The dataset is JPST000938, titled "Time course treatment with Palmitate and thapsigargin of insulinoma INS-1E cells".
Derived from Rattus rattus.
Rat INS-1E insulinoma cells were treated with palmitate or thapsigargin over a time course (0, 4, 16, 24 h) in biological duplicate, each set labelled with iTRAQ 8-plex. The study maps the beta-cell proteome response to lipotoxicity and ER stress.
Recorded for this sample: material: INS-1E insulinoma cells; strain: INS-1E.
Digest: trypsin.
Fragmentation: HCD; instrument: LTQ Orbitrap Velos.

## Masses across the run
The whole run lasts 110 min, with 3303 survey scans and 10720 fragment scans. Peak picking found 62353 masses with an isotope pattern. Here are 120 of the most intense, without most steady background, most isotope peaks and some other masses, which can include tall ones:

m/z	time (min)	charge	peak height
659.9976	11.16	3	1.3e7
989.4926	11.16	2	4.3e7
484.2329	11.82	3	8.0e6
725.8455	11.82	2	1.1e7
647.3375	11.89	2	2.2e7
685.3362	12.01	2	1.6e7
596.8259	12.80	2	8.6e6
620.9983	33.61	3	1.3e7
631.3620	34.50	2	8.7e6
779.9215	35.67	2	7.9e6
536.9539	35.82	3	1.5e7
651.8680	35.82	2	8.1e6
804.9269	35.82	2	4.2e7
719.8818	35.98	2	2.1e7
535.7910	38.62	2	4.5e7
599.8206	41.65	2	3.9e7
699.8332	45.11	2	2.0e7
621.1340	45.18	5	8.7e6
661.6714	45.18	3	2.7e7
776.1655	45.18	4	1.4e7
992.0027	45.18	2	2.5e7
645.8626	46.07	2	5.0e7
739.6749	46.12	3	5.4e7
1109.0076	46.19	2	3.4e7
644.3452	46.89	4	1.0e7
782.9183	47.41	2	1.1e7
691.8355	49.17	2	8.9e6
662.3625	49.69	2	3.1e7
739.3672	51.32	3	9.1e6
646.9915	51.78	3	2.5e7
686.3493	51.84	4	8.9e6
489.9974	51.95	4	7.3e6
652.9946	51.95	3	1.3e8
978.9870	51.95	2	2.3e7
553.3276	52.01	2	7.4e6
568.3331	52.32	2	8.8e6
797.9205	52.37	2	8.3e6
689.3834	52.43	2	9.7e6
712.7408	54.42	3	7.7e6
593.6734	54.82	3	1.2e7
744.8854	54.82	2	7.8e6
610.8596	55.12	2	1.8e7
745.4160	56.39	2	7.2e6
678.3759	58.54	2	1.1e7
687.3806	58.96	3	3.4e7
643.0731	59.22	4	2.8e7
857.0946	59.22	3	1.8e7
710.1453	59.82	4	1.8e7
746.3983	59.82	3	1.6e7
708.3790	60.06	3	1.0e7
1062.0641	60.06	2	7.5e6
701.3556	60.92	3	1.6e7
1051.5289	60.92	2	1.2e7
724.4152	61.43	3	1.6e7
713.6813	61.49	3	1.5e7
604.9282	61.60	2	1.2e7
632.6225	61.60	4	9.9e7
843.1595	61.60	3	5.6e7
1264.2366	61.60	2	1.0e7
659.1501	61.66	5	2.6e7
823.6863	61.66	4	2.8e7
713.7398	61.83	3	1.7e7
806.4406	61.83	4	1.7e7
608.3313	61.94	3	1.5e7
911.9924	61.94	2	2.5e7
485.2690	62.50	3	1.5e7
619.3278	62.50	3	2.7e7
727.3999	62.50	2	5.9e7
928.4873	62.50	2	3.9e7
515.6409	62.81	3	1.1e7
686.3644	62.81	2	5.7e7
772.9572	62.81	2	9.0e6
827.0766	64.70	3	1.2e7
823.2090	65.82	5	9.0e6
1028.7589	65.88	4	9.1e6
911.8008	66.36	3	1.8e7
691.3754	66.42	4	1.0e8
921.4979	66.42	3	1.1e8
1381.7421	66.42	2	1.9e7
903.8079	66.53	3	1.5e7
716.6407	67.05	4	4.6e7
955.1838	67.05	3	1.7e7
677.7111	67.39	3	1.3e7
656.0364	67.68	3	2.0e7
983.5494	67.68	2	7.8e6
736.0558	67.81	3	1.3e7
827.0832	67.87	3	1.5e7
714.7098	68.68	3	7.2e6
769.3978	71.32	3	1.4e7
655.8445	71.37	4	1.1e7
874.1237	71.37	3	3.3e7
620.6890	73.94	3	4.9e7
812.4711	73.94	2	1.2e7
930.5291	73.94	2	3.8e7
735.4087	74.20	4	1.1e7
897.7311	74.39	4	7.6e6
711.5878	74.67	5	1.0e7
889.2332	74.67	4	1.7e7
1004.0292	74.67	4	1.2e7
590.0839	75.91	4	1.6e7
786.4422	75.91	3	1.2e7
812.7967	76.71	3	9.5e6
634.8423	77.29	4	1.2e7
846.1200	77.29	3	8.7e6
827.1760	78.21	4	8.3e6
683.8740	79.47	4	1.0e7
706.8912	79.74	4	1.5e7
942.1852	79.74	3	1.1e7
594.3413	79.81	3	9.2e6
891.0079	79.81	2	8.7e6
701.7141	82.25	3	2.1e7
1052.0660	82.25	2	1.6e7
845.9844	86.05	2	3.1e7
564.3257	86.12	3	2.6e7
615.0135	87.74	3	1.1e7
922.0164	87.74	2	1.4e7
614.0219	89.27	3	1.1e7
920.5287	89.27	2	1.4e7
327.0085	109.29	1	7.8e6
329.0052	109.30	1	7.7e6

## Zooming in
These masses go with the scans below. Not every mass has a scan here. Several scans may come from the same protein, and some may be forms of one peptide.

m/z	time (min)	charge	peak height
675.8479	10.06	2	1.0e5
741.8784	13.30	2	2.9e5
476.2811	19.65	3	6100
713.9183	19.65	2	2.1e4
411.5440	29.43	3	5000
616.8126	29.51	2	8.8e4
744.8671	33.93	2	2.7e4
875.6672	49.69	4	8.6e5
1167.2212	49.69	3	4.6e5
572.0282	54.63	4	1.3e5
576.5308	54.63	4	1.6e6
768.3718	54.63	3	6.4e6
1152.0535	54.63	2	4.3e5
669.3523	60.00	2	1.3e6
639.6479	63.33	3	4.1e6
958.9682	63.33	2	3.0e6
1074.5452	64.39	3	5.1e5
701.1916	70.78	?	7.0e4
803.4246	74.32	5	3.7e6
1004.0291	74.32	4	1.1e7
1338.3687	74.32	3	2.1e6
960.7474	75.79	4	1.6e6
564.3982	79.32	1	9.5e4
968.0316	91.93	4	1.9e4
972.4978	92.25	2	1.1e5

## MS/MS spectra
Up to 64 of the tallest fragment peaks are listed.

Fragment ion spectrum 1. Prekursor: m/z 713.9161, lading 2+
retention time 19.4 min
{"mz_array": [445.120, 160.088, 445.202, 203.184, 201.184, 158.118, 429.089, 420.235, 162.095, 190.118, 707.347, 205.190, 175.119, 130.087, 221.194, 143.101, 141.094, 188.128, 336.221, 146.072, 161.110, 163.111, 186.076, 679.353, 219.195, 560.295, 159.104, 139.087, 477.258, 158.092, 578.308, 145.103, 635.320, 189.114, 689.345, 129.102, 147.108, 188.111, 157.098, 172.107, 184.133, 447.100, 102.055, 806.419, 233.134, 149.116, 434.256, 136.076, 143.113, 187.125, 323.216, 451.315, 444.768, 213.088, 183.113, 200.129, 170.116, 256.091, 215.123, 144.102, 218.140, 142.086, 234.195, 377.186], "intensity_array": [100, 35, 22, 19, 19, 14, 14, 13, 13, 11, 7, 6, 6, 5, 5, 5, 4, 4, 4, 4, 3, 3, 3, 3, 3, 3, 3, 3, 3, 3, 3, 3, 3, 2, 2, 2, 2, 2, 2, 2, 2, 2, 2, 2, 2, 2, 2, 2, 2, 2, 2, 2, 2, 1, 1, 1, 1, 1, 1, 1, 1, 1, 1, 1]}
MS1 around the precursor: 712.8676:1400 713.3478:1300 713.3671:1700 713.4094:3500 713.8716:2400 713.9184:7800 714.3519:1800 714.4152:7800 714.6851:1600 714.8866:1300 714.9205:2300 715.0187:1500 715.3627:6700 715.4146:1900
Best candidate: (+304.21)-DGTEVAVK(+304.21) (probable, 90%)
Fragment assignments: y1 451.315 | b1 420.235 | b2 477.258 | b3 578.308 | b4 707.347 | b5 806.419 | b3-H2O 560.295 | b4-H2O 689.345 | a4 679.353 | immonium E 102.055

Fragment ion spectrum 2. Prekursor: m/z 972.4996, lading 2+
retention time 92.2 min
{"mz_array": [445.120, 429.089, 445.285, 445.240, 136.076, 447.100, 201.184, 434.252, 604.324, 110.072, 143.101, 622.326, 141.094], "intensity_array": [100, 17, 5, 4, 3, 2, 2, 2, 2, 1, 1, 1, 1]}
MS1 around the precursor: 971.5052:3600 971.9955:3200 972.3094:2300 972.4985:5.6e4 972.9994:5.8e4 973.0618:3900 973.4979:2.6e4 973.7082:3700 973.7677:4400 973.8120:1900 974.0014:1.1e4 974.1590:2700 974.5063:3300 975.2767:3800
Best candidate: unknown

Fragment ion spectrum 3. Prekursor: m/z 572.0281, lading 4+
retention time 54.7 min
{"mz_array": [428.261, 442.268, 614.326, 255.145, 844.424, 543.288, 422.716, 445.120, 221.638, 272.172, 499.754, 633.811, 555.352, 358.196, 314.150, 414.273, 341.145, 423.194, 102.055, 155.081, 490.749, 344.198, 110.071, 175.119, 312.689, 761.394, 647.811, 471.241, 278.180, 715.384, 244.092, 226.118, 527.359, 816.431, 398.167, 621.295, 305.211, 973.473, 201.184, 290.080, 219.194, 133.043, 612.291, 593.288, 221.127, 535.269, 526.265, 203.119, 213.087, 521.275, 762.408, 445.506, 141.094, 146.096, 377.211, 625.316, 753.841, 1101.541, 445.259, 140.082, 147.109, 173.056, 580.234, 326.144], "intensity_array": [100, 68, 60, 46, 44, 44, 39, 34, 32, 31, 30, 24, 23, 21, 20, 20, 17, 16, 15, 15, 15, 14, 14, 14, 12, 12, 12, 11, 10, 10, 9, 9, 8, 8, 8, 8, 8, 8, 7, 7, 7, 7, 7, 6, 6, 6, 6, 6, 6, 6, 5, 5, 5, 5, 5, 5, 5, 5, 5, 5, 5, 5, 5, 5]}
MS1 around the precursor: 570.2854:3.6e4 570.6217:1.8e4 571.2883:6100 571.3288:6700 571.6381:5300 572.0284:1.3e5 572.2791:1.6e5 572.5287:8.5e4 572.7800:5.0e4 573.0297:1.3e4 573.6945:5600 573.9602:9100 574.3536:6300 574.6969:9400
Best candidate: (+304.21)-HLC(+57.02)EPGAD(-18.01)GAETFADGVPR (possible, 60%); else (+304.21)-HLC(+57.02)EPGADGAE(-18.01)TFADGVPR (unlikely, 15%); else (+304.21)-HLC(+57.02)EPGADGAET(-18.01)FADGVPR (unlikely, 10%); else something unlisted (unlikely, 15%)
Localization is not certain.
Fragment assignments (best match): y1 175.119 | y2 272.172 | y4 428.261 | y5 543.288 | y6 614.326 | y7 761.394 | b1 442.268 | b1++ 221.638 | b2 555.352 | b2++ 278.180 | b3 715.384 | b3++ 358.196 | b4 844.424 | b4++ 422.716 | b5++ 471.241 | b6++ 499.754 | b7++ 535.269 | b9++ 612.291 | b10++ 647.811 | y2-NH3 255.145 | y5-NH3 526.265 | y9-H2O 973.473 | y11-H2O 1101.541 | b6-H2O++ 490.749 | b12-H2O++ 753.841 | a1 414.273 | a2 527.359 | a4 816.431 | internal PG 155.081 | internal DG 173.056 | internal PGA 226.118 | internal ADG 244.092 | internal C(+57.02)E 290.080 | immonium E 102.055 | immonium H 110.071 | immonium C(cam) 133.043 | tag ion 305.211 | y7 iso1 762.408

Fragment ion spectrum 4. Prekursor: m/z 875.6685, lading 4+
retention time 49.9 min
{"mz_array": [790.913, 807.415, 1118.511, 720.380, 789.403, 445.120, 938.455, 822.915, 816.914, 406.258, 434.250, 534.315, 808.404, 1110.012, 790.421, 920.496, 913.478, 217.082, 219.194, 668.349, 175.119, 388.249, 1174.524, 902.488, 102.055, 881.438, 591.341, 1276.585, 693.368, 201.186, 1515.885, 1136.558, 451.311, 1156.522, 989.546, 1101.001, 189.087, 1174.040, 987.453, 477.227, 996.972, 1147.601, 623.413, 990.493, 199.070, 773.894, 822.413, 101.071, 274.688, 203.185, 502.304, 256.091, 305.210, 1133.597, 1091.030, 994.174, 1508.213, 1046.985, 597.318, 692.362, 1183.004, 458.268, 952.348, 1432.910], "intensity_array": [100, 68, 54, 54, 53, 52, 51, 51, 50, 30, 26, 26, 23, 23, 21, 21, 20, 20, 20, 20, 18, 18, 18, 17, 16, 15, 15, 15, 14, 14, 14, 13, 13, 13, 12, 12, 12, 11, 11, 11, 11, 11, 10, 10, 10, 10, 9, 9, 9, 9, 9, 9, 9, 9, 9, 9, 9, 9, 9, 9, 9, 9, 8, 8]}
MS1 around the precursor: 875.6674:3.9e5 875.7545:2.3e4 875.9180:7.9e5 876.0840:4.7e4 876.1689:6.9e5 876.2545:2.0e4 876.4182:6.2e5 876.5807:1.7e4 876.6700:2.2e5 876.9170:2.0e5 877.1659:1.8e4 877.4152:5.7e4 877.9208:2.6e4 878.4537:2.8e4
Best candidate: (+304.21)-TQGESISEQGSTDNESC(+57.02)TNSELNSPLVRR (probable, 90%)
Fragment assignments: y1 175.119 | y12++ 693.368 | y14++ 816.914 | y15++ 881.438 | y16++ 938.455 | y20++ 1118.511 | b1 406.258 | b2 534.315 | b3 591.341 | b4 720.380 | b5 807.415 | b6 920.496 | b8 1136.558 | y5-NH3 623.413 | y14-NH3++ 808.404 | y17-NH3++ 987.453 | y20-NH3++ 1110.012 | y21-NH3++ 1174.040 | b5-H2O 789.403 | b6-H2O 902.488 | b7-NH3 990.493 | internal ST 189.087 | internal ES-H2O 199.070 | internal ES 217.082 | immonium Q 101.071 | immonium E 102.055 | tag ion 305.210 | y21-NH3++ iso1 1174.524

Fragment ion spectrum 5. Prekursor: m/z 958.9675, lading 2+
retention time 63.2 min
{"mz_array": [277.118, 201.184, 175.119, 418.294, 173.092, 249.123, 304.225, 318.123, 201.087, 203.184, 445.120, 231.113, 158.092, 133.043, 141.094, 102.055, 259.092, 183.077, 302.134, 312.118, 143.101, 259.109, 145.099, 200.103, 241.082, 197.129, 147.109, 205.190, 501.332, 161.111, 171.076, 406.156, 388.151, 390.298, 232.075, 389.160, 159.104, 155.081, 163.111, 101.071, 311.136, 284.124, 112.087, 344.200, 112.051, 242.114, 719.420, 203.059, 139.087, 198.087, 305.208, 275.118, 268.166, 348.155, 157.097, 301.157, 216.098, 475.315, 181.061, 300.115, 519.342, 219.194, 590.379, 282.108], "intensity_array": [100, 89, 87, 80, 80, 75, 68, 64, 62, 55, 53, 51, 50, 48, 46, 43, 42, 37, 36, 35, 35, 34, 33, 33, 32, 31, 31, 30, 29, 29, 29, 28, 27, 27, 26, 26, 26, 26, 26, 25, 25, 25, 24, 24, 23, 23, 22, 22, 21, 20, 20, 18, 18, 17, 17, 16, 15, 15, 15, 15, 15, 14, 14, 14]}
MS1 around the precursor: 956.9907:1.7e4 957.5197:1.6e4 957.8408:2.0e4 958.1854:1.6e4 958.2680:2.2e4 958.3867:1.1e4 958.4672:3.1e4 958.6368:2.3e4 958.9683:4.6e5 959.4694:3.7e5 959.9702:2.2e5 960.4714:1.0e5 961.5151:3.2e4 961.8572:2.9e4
Best candidate: (+304.21)-LTAEFEEAQSTAC(+57.02)R (probable, 90%)
Fragment assignments: y1 175.119 | b1 418.294 | b2 519.342 | b3 590.379 | b4 719.420 | y1-NH3 158.092 | y2-NH3 318.123 | y3-NH3 389.160 | b2-H2O 501.332 | a1 390.298 | immonium Q 101.071 | immonium E 102.055 | immonium R-NH3 112.087 | immonium C(cam) 133.043 | tag ion 305.208

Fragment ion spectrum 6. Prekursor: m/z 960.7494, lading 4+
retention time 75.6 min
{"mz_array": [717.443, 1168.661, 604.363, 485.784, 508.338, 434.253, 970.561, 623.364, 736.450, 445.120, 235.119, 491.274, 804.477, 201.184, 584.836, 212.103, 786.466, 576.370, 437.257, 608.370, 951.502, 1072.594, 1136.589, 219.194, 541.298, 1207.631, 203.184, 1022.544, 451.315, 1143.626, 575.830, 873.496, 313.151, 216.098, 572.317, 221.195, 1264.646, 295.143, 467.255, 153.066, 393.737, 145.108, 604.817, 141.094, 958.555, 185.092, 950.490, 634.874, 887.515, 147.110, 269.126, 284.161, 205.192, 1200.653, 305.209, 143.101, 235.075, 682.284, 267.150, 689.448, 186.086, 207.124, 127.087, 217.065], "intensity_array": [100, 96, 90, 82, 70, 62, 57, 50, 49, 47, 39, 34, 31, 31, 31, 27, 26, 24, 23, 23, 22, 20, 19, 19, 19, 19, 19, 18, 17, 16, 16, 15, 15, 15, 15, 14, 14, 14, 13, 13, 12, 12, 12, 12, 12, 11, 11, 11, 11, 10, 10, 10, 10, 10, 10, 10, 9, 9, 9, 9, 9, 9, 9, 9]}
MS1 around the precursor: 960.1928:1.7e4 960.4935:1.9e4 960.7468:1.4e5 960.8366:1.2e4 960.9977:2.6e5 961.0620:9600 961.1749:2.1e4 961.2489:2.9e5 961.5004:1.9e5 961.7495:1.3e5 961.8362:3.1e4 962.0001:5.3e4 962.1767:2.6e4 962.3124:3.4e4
Best candidate: (+304.21)-EGLLSM(+15.99)ANAGPNTN(+0.98)GSQFFITTVPTPHLDGK(+304.21) (possible, 55%); else (+304.21)-EGLLSM(+15.99)ANAGPNTNGSQFFITTVPTPHLDGK(+304.21) isolated at M+1 (unlikely, 20%); else (+304.21)-EGLLSM(+15.99)ANAGPN(+0.98)TNGSQFFITTVPTPHLDGK(+304.21) (unlikely, 10%); else something unlisted (unlikely, 15%)
The 1 Da shift has two readings: isotope or deamidation.
Fragment assignments (best match): y1 451.315 | y2 508.338 | y3 623.364 | y4 736.450 | y5 873.496 | y5++ 437.257 | y6 970.561 | y6++ 485.784 | y8 1168.661 | y8++ 584.836 | b1 434.253 | b2 491.274 | b3 604.363 | b4 717.443 | b5 804.477 | b6 951.502 | b7 1022.544 | b8 1136.589 | b9 1207.631 | b10 1264.646 | y8-H2O++ 575.830 | b5-H2O 786.466 | b6-CH4SO 887.515 | b7-CH4SO 958.555 | b8-CH4SO 1072.594 | b9-CH4SO 1143.626 | b10-CH4SO 1200.653 | a3 576.370 | a4 689.448 | internal AN 186.086 | internal PH-CO 207.124 | internal PN 212.103 | internal NT 216.098 | internal SM(+15.99)-H2O 217.065 | internal SM(+15.99) 235.075 | internal PH 235.119 | internal FF-CO 267.150 | internal GPN 269.126 | internal FF 295.143 | internal PNT 313.151 | tag ion 305.209

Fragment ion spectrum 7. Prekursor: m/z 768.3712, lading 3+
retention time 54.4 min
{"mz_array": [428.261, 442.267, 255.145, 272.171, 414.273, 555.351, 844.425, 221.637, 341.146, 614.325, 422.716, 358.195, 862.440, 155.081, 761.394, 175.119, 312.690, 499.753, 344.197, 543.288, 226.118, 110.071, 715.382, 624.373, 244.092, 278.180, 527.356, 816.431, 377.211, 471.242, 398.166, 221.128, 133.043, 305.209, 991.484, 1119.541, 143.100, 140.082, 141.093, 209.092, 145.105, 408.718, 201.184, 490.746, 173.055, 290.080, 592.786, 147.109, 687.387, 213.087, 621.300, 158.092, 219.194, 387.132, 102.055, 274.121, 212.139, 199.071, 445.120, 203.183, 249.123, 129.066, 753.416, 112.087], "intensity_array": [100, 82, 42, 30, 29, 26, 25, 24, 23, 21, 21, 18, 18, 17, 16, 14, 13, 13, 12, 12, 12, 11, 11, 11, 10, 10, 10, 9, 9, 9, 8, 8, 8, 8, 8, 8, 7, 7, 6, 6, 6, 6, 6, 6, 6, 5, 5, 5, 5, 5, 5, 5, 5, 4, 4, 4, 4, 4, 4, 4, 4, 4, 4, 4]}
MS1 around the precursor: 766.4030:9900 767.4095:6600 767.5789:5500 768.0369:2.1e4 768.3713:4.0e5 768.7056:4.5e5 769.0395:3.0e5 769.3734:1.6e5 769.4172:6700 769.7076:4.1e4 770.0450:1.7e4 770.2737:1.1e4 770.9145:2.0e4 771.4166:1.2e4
Best candidate: (+304.21)-HLC(+57.02)EPGADGAETFADGVPR (confident, 99%)
Fragment assignments: y1 175.119 | y2 272.171 | y4 428.261 | y5 543.288 | y6 614.325 | y7 761.394 | y8 862.440 | y9 991.484 | y11 1119.541 | b1 442.267 | b1++ 221.637 | b2 555.351 | b2++ 278.180 | b3 715.382 | b3++ 358.195 | b4 844.425 | b4++ 422.716 | b5++ 471.242 | b6++ 499.753 | b8++ 592.786 | b9++ 621.300 | y1-NH3 158.092 | y2-NH3 255.145 | b6-H2O++ 490.746 | a1 414.273 | a2 527.356 | a3 687.387 | a4 816.431 | internal GA 129.066 | internal PG 155.081 | internal DG 173.055 | internal TF-CO 221.128 | internal PGA 226.118 | internal GAD 244.092 | internal TF 249.123 | internal LC(+57.02) 274.121 | internal C(+57.02)E 290.080 | internal PGAD 341.146 | internal C(+57.02)EP 387.132 | internal PGADG 398.166 | immonium E 102.055 | immonium H 110.071 | immonium R-NH3 112.087 | immonium C(cam) 133.043 | tag ion 305.209

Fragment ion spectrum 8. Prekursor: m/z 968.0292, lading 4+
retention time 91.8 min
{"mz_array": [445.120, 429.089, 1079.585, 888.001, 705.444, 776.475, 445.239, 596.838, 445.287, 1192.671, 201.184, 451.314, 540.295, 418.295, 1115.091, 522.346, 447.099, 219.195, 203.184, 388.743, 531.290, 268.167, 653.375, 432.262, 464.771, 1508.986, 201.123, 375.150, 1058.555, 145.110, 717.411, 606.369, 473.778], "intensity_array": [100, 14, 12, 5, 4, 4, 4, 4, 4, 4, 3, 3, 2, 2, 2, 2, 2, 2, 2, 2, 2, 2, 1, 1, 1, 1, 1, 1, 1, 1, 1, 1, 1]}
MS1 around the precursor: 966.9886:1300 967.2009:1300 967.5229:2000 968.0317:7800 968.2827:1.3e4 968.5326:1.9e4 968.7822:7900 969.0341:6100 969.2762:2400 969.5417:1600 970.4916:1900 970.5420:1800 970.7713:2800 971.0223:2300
Best candidate: (+304.21)-LSTVASTDILATVLEEM(+15.99)PPFPERESSILAK(+304.21) (probable, 90%)
Fragment assignments: y1 451.314 | y2 522.346 | y10++ 717.411 | y13++ 888.001 | b1 418.295 | b3 606.369 | b4 705.444 | b5 776.475 | b8 1079.585 | b9 1192.671

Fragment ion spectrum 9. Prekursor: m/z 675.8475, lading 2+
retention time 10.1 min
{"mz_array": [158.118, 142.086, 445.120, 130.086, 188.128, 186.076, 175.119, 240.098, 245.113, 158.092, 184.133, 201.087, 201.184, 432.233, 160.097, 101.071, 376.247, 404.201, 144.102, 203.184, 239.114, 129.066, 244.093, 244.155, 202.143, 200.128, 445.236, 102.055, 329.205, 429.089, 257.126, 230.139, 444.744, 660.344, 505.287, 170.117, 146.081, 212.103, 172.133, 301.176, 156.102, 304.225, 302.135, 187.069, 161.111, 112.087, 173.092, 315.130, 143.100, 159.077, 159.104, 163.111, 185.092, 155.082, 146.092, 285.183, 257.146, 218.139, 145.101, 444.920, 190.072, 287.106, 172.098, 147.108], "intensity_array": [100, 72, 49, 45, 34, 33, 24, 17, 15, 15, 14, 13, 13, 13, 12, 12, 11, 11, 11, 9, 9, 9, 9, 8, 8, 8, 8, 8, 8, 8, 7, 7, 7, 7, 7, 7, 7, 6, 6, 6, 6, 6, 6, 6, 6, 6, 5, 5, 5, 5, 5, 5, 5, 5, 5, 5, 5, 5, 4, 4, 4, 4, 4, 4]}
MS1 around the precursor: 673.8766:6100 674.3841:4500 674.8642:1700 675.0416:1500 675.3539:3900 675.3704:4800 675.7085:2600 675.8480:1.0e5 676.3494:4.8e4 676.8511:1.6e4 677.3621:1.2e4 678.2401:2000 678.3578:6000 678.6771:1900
Best candidate: (+304.21)-AEADQQQTR (probable, 90%)
Fragment assignments: y1 175.119 | y5 660.344 | b1 376.247 | b2 505.287 | y1-NH3 158.092 | immonium Q 101.071 | immonium E 102.055 | immonium R-NH3 112.087

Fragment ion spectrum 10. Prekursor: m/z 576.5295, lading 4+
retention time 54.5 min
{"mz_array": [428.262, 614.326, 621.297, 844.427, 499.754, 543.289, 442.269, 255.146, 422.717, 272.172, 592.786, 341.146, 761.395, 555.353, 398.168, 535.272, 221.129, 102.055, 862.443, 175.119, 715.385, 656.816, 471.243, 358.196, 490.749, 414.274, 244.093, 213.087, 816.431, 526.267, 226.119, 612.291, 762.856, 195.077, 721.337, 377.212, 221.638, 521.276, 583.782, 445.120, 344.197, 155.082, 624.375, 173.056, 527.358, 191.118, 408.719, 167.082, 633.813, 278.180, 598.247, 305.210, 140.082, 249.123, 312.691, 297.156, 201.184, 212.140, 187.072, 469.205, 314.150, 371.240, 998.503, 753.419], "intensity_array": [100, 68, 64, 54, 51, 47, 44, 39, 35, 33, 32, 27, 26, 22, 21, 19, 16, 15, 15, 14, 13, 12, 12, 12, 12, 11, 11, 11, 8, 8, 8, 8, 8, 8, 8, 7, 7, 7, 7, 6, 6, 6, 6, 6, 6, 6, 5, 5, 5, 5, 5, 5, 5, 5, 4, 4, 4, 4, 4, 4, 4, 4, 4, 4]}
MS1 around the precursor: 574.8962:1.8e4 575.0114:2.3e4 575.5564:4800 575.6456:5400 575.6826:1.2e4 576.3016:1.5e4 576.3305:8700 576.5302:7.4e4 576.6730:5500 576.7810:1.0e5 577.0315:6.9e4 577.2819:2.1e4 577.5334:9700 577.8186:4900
The same neutral mass as scan 7, in a different charge state and at about the same time. Recurring here: that scan's b9++, y1, y2, y4, y5, y6, y7 and y8.
Best candidate: (+304.21)-HLC(+57.02)EPGADGAETFADGVPR (confident, 99%)
Fragment assignments: y1 175.119 | y2 272.172 | y3 371.240 | y4 428.262 | y5 543.289 | y6 614.326 | y7 761.395 | y8 862.443 | b1 442.269 | b1++ 221.638 | b2 555.353 | b2++ 278.180 | b3 715.385 | b3++ 358.196 | b4 844.427 | b4++ 422.717 | b5++ 471.243 | b6 998.503 | b6++ 499.754 | b7++ 535.272 | b8++ 592.786 | b9++ 621.297 | b10++ 656.816 | b11++ 721.337 | y2-NH3 255.146 | y5-NH3 526.267 | b6-H2O++ 490.749 | b8-H2O++ 583.782 | b9-H2O++ 612.291 | b12-H2O++ 762.856 | a1 414.274 | a2 527.358 | a4 816.431 | internal PG 155.082 | internal DG 173.056 | internal AD 187.072 | internal TF-CO 221.129 | internal PGA 226.119 | internal GAD 244.093 | internal TF 249.123 | internal PGAD 341.146 | internal PGADG 398.168 | internal PGADGA 469.205 | immonium E 102.055 | tag ion 305.210

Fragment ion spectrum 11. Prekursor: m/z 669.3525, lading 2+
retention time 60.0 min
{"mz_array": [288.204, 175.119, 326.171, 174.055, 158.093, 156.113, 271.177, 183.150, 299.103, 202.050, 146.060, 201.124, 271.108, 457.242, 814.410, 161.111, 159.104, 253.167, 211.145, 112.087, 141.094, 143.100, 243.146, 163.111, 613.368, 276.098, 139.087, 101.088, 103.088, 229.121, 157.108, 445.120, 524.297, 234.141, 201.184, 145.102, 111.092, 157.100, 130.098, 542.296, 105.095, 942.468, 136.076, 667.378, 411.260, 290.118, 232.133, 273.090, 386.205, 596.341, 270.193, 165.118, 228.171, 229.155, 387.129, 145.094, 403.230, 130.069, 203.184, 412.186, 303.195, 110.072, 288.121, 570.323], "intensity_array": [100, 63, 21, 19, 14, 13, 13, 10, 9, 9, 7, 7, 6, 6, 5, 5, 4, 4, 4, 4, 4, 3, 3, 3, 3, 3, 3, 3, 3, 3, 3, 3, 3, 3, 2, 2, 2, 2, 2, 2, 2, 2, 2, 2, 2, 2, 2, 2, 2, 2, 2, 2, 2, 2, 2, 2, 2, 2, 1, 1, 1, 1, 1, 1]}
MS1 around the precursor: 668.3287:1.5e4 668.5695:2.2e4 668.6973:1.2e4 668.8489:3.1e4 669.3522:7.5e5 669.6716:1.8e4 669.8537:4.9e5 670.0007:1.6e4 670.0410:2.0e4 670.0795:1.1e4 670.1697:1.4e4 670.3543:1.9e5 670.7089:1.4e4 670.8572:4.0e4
Best candidate: unidentified

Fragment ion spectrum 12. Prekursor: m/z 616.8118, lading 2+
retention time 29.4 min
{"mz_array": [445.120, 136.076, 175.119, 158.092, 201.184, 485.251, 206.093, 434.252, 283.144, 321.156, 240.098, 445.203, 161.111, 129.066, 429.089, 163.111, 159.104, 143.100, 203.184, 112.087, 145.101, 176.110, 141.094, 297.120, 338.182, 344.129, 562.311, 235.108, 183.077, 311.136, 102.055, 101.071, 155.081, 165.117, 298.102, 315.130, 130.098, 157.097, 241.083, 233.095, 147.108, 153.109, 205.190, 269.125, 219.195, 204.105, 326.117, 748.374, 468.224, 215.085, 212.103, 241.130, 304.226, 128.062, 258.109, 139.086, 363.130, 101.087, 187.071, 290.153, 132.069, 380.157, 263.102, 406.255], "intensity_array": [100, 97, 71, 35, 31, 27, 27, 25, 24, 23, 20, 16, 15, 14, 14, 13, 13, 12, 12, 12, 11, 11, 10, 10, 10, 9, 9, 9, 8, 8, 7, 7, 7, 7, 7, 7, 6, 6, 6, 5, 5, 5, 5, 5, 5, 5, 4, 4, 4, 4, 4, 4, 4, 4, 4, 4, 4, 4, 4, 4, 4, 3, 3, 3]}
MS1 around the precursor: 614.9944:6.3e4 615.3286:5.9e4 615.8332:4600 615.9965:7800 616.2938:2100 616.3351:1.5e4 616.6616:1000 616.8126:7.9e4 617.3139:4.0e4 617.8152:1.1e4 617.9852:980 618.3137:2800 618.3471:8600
Best candidate: (+304.21)-EQADFYR (confident, 99%)
Fragment assignments: y1 175.119 | y2 338.182 | y3 485.251 | b1 434.252 | b2 562.311 | b4 748.374 | y1-NH3 158.092 | y2-NH3 321.156 | y3-NH3 468.224 | a1 406.255 | internal QAD 315.130 | immonium Q 101.071 | immonium E 102.055 | immonium R-NH3 112.087 | immonium Y 136.076

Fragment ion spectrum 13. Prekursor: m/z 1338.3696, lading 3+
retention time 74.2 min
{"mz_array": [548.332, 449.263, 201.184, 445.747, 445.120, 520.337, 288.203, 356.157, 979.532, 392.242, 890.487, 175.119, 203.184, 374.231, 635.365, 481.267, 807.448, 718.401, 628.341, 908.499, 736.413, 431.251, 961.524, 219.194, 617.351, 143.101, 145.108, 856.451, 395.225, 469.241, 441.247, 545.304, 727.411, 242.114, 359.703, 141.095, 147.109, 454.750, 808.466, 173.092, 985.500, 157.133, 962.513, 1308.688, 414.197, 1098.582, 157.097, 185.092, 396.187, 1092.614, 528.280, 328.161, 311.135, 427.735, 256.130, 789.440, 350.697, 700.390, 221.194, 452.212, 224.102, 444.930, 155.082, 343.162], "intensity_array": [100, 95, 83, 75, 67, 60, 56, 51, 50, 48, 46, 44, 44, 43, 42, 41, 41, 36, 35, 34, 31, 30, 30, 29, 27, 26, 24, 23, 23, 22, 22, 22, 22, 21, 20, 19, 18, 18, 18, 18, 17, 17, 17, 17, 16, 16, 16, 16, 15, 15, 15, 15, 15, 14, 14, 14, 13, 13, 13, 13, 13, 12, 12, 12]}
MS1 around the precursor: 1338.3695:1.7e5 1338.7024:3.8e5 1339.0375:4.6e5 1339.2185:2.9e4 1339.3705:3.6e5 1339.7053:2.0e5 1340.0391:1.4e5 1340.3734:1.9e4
Best candidate: (+304.21)-SGVSTATAITDIPSGNLAGSGEAGK(+304.21)LEEVM(+15.99)QELR (probable, 90%)
Fragment assignments: y1 175.119 | y2 288.203 | y4 545.304 | b1 392.242 | b2 449.263 | b3 548.332 | b4 635.365 | b5 736.413 | b6 807.448 | b7 908.499 | b8 979.532 | b9 1092.614 | b11 1308.688 | y4-NH3 528.280 | y5-CH4SO 628.341 | y6-CH4SO 727.411 | y7-CH4SO 856.451 | y7-NH3++ 452.212 | y8-CH4SO 985.500 | y9-CH4SO 1098.582 | b2-H2O 431.251 | b4-H2O 617.351 | b5-H2O 718.401 | b6-H2O 789.440 | b7-H2O 890.487 | b8-H2O 961.524 | a3 520.337 | internal TA-H2O 155.082 | internal GV 157.097 | internal TA 173.092 | internal PS 185.092 | internal PSG-H2O 224.102 | internal PSG 242.114 | internal PSGN 356.157 | internal PSGNL 469.241 | b8-H2O iso1 962.513

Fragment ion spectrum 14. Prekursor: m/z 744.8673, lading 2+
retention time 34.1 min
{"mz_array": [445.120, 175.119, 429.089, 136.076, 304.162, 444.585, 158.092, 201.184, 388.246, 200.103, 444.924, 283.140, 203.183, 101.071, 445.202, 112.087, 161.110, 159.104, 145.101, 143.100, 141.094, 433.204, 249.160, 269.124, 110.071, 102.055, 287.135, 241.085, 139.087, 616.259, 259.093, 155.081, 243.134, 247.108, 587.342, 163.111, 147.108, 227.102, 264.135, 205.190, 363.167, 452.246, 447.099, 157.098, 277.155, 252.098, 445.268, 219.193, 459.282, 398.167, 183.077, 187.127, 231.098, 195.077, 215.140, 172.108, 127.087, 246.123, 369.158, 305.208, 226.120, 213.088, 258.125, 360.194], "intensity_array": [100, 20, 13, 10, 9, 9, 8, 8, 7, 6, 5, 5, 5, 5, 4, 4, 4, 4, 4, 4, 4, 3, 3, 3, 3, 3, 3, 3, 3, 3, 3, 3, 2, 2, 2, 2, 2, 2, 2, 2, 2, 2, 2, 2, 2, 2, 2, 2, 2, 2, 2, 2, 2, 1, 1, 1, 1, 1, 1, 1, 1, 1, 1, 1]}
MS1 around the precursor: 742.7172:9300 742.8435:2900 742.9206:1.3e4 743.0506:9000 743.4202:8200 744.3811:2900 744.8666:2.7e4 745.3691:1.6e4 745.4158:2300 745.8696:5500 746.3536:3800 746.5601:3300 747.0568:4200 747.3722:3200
Best candidate: (+304.21)-M(+15.99)AQYLEEER (confident, 99%)
Fragment assignments: y1 175.119 | y2 304.162 | y3 433.204 | b1 452.246 | y1-NH3 158.092 | y2-NH3 287.135 | b2-CH4SO 459.282 | b3-CH4SO 587.342 | immonium Q 101.071 | immonium E 102.055 | immonium R-NH3 112.087 | immonium Y 136.076 | tag ion 305.208

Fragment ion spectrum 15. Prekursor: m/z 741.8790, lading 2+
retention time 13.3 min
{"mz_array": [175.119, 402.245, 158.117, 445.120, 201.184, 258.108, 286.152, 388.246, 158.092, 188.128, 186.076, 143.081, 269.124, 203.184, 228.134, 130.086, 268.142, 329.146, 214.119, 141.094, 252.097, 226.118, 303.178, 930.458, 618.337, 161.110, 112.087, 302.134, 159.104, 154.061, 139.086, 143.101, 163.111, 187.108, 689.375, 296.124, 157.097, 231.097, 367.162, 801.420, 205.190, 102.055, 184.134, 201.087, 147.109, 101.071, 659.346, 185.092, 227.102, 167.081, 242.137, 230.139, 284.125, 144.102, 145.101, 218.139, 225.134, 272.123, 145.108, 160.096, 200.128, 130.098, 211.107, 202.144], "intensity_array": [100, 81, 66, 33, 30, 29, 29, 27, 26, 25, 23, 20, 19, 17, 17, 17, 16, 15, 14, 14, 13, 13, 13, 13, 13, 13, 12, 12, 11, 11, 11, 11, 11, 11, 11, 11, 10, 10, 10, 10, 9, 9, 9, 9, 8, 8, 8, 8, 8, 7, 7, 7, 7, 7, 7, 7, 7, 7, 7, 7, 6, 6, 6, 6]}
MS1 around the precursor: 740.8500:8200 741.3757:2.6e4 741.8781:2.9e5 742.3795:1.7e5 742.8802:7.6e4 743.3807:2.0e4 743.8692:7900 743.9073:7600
Best candidate: (+304.21)-M(+15.99)TEAAAADVQR (confident, 99%)
Fragment assignments: y1 175.119 | y2 303.178 | y3 402.245 | y6 659.346 | y8 801.420 | y9 930.458 | y1-NH3 158.092 | y2-NH3 286.152 | b3-CH4SO 618.337 | b4-CH4SO 689.375 | internal AAA 214.119 | internal AAD 258.108 | internal EAA 272.123 | internal TEA-H2O 284.125 | internal TEA 302.134 | internal AAAD 329.146 | immonium Q 101.071 | immonium E 102.055 | immonium R-NH3 112.087

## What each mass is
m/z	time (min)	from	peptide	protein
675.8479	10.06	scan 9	(+304.21)-AEADQQQTR	Rrbp1
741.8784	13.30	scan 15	(+304.21)-M(+15.99)TEAAAADVQR	Cndp2
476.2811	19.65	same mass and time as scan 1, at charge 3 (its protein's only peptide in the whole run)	(+304.21)-DGTEVAVK(+304.21)	Coq8b (rests on one peptide)
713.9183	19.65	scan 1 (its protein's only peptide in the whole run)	(+304.21)-DGTEVAVK(+304.21)	Coq8b (rests on one peptide)
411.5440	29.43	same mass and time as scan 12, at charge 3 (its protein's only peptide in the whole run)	(+304.21)-EQADFYR	Chd6 (rests on one peptide)
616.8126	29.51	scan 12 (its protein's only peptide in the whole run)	(+304.21)-EQADFYR	Chd6 (rests on one peptide)
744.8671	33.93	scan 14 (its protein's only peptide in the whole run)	(+304.21)-M(+15.99)AQYLEEER	Ccdc6 (rests on one peptide)
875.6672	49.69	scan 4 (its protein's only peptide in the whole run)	(+304.21)-TQGESISEQGSTDNESC(+57.02)TNSELNSPLVRR	Birc6 (rests on one peptide)
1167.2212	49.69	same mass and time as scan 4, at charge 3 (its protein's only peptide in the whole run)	(+304.21)-TQGESISEQGSTDNESC(+57.02)TNSELNSPLVRR	Birc6 (rests on one peptide)
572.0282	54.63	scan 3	(+304.21)-HLC(+57.02)EPGAD(-18.01)GAETFADGVPR (site uncertain)	Chd4
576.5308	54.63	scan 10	(+304.21)-HLC(+57.02)EPGADGAETFADGVPR	Chd4
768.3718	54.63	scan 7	(+304.21)-HLC(+57.02)EPGADGAETFADGVPR	Chd4
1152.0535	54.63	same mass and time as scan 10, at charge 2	(+304.21)-HLC(+57.02)EPGADGAETFADGVPR	Chd4
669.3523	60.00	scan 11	not assigned	-
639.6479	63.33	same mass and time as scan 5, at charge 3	(+304.21)-LTAEFEEAQSTAC(+57.02)R	Rrbp1
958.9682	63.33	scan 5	(+304.21)-LTAEFEEAQSTAC(+57.02)R	Rrbp1
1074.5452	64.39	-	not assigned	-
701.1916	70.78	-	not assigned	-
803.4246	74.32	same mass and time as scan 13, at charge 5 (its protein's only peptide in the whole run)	(+304.21)-SGVSTATAITDIPSGNLAGSGEAGK(+304.21)LEEVM(+15.99)QELR	Coro1b (rests on one peptide)
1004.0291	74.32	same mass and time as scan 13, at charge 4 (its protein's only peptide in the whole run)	(+304.21)-SGVSTATAITDIPSGNLAGSGEAGK(+304.21)LEEVM(+15.99)QELR	Coro1b (rests on one peptide)
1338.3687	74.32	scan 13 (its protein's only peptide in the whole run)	(+304.21)-SGVSTATAITDIPSGNLAGSGEAGK(+304.21)LEEVM(+15.99)QELR	Coro1b (rests on one peptide)
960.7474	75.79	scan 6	(+304.21)-EGLLSM(+15.99)ANAGPNTN(+0.98)GSQFFITTVPTPHLDGK(+304.21) (uncertain)	Ppid
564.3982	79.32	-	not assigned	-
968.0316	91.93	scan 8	(+304.21)-LSTVASTDILATVLEEM(+15.99)PPFPERESSILAK(+304.21)	Ap2a2
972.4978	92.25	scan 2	not assigned	-

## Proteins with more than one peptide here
- Scans 5 and 9: 2 peptides of Ribosome-binding protein 1 (Rrbp1, F1M853, Rattus norvegicus). These scans cover residues 1027-1035 and 1354-1367 of its 1453 residues.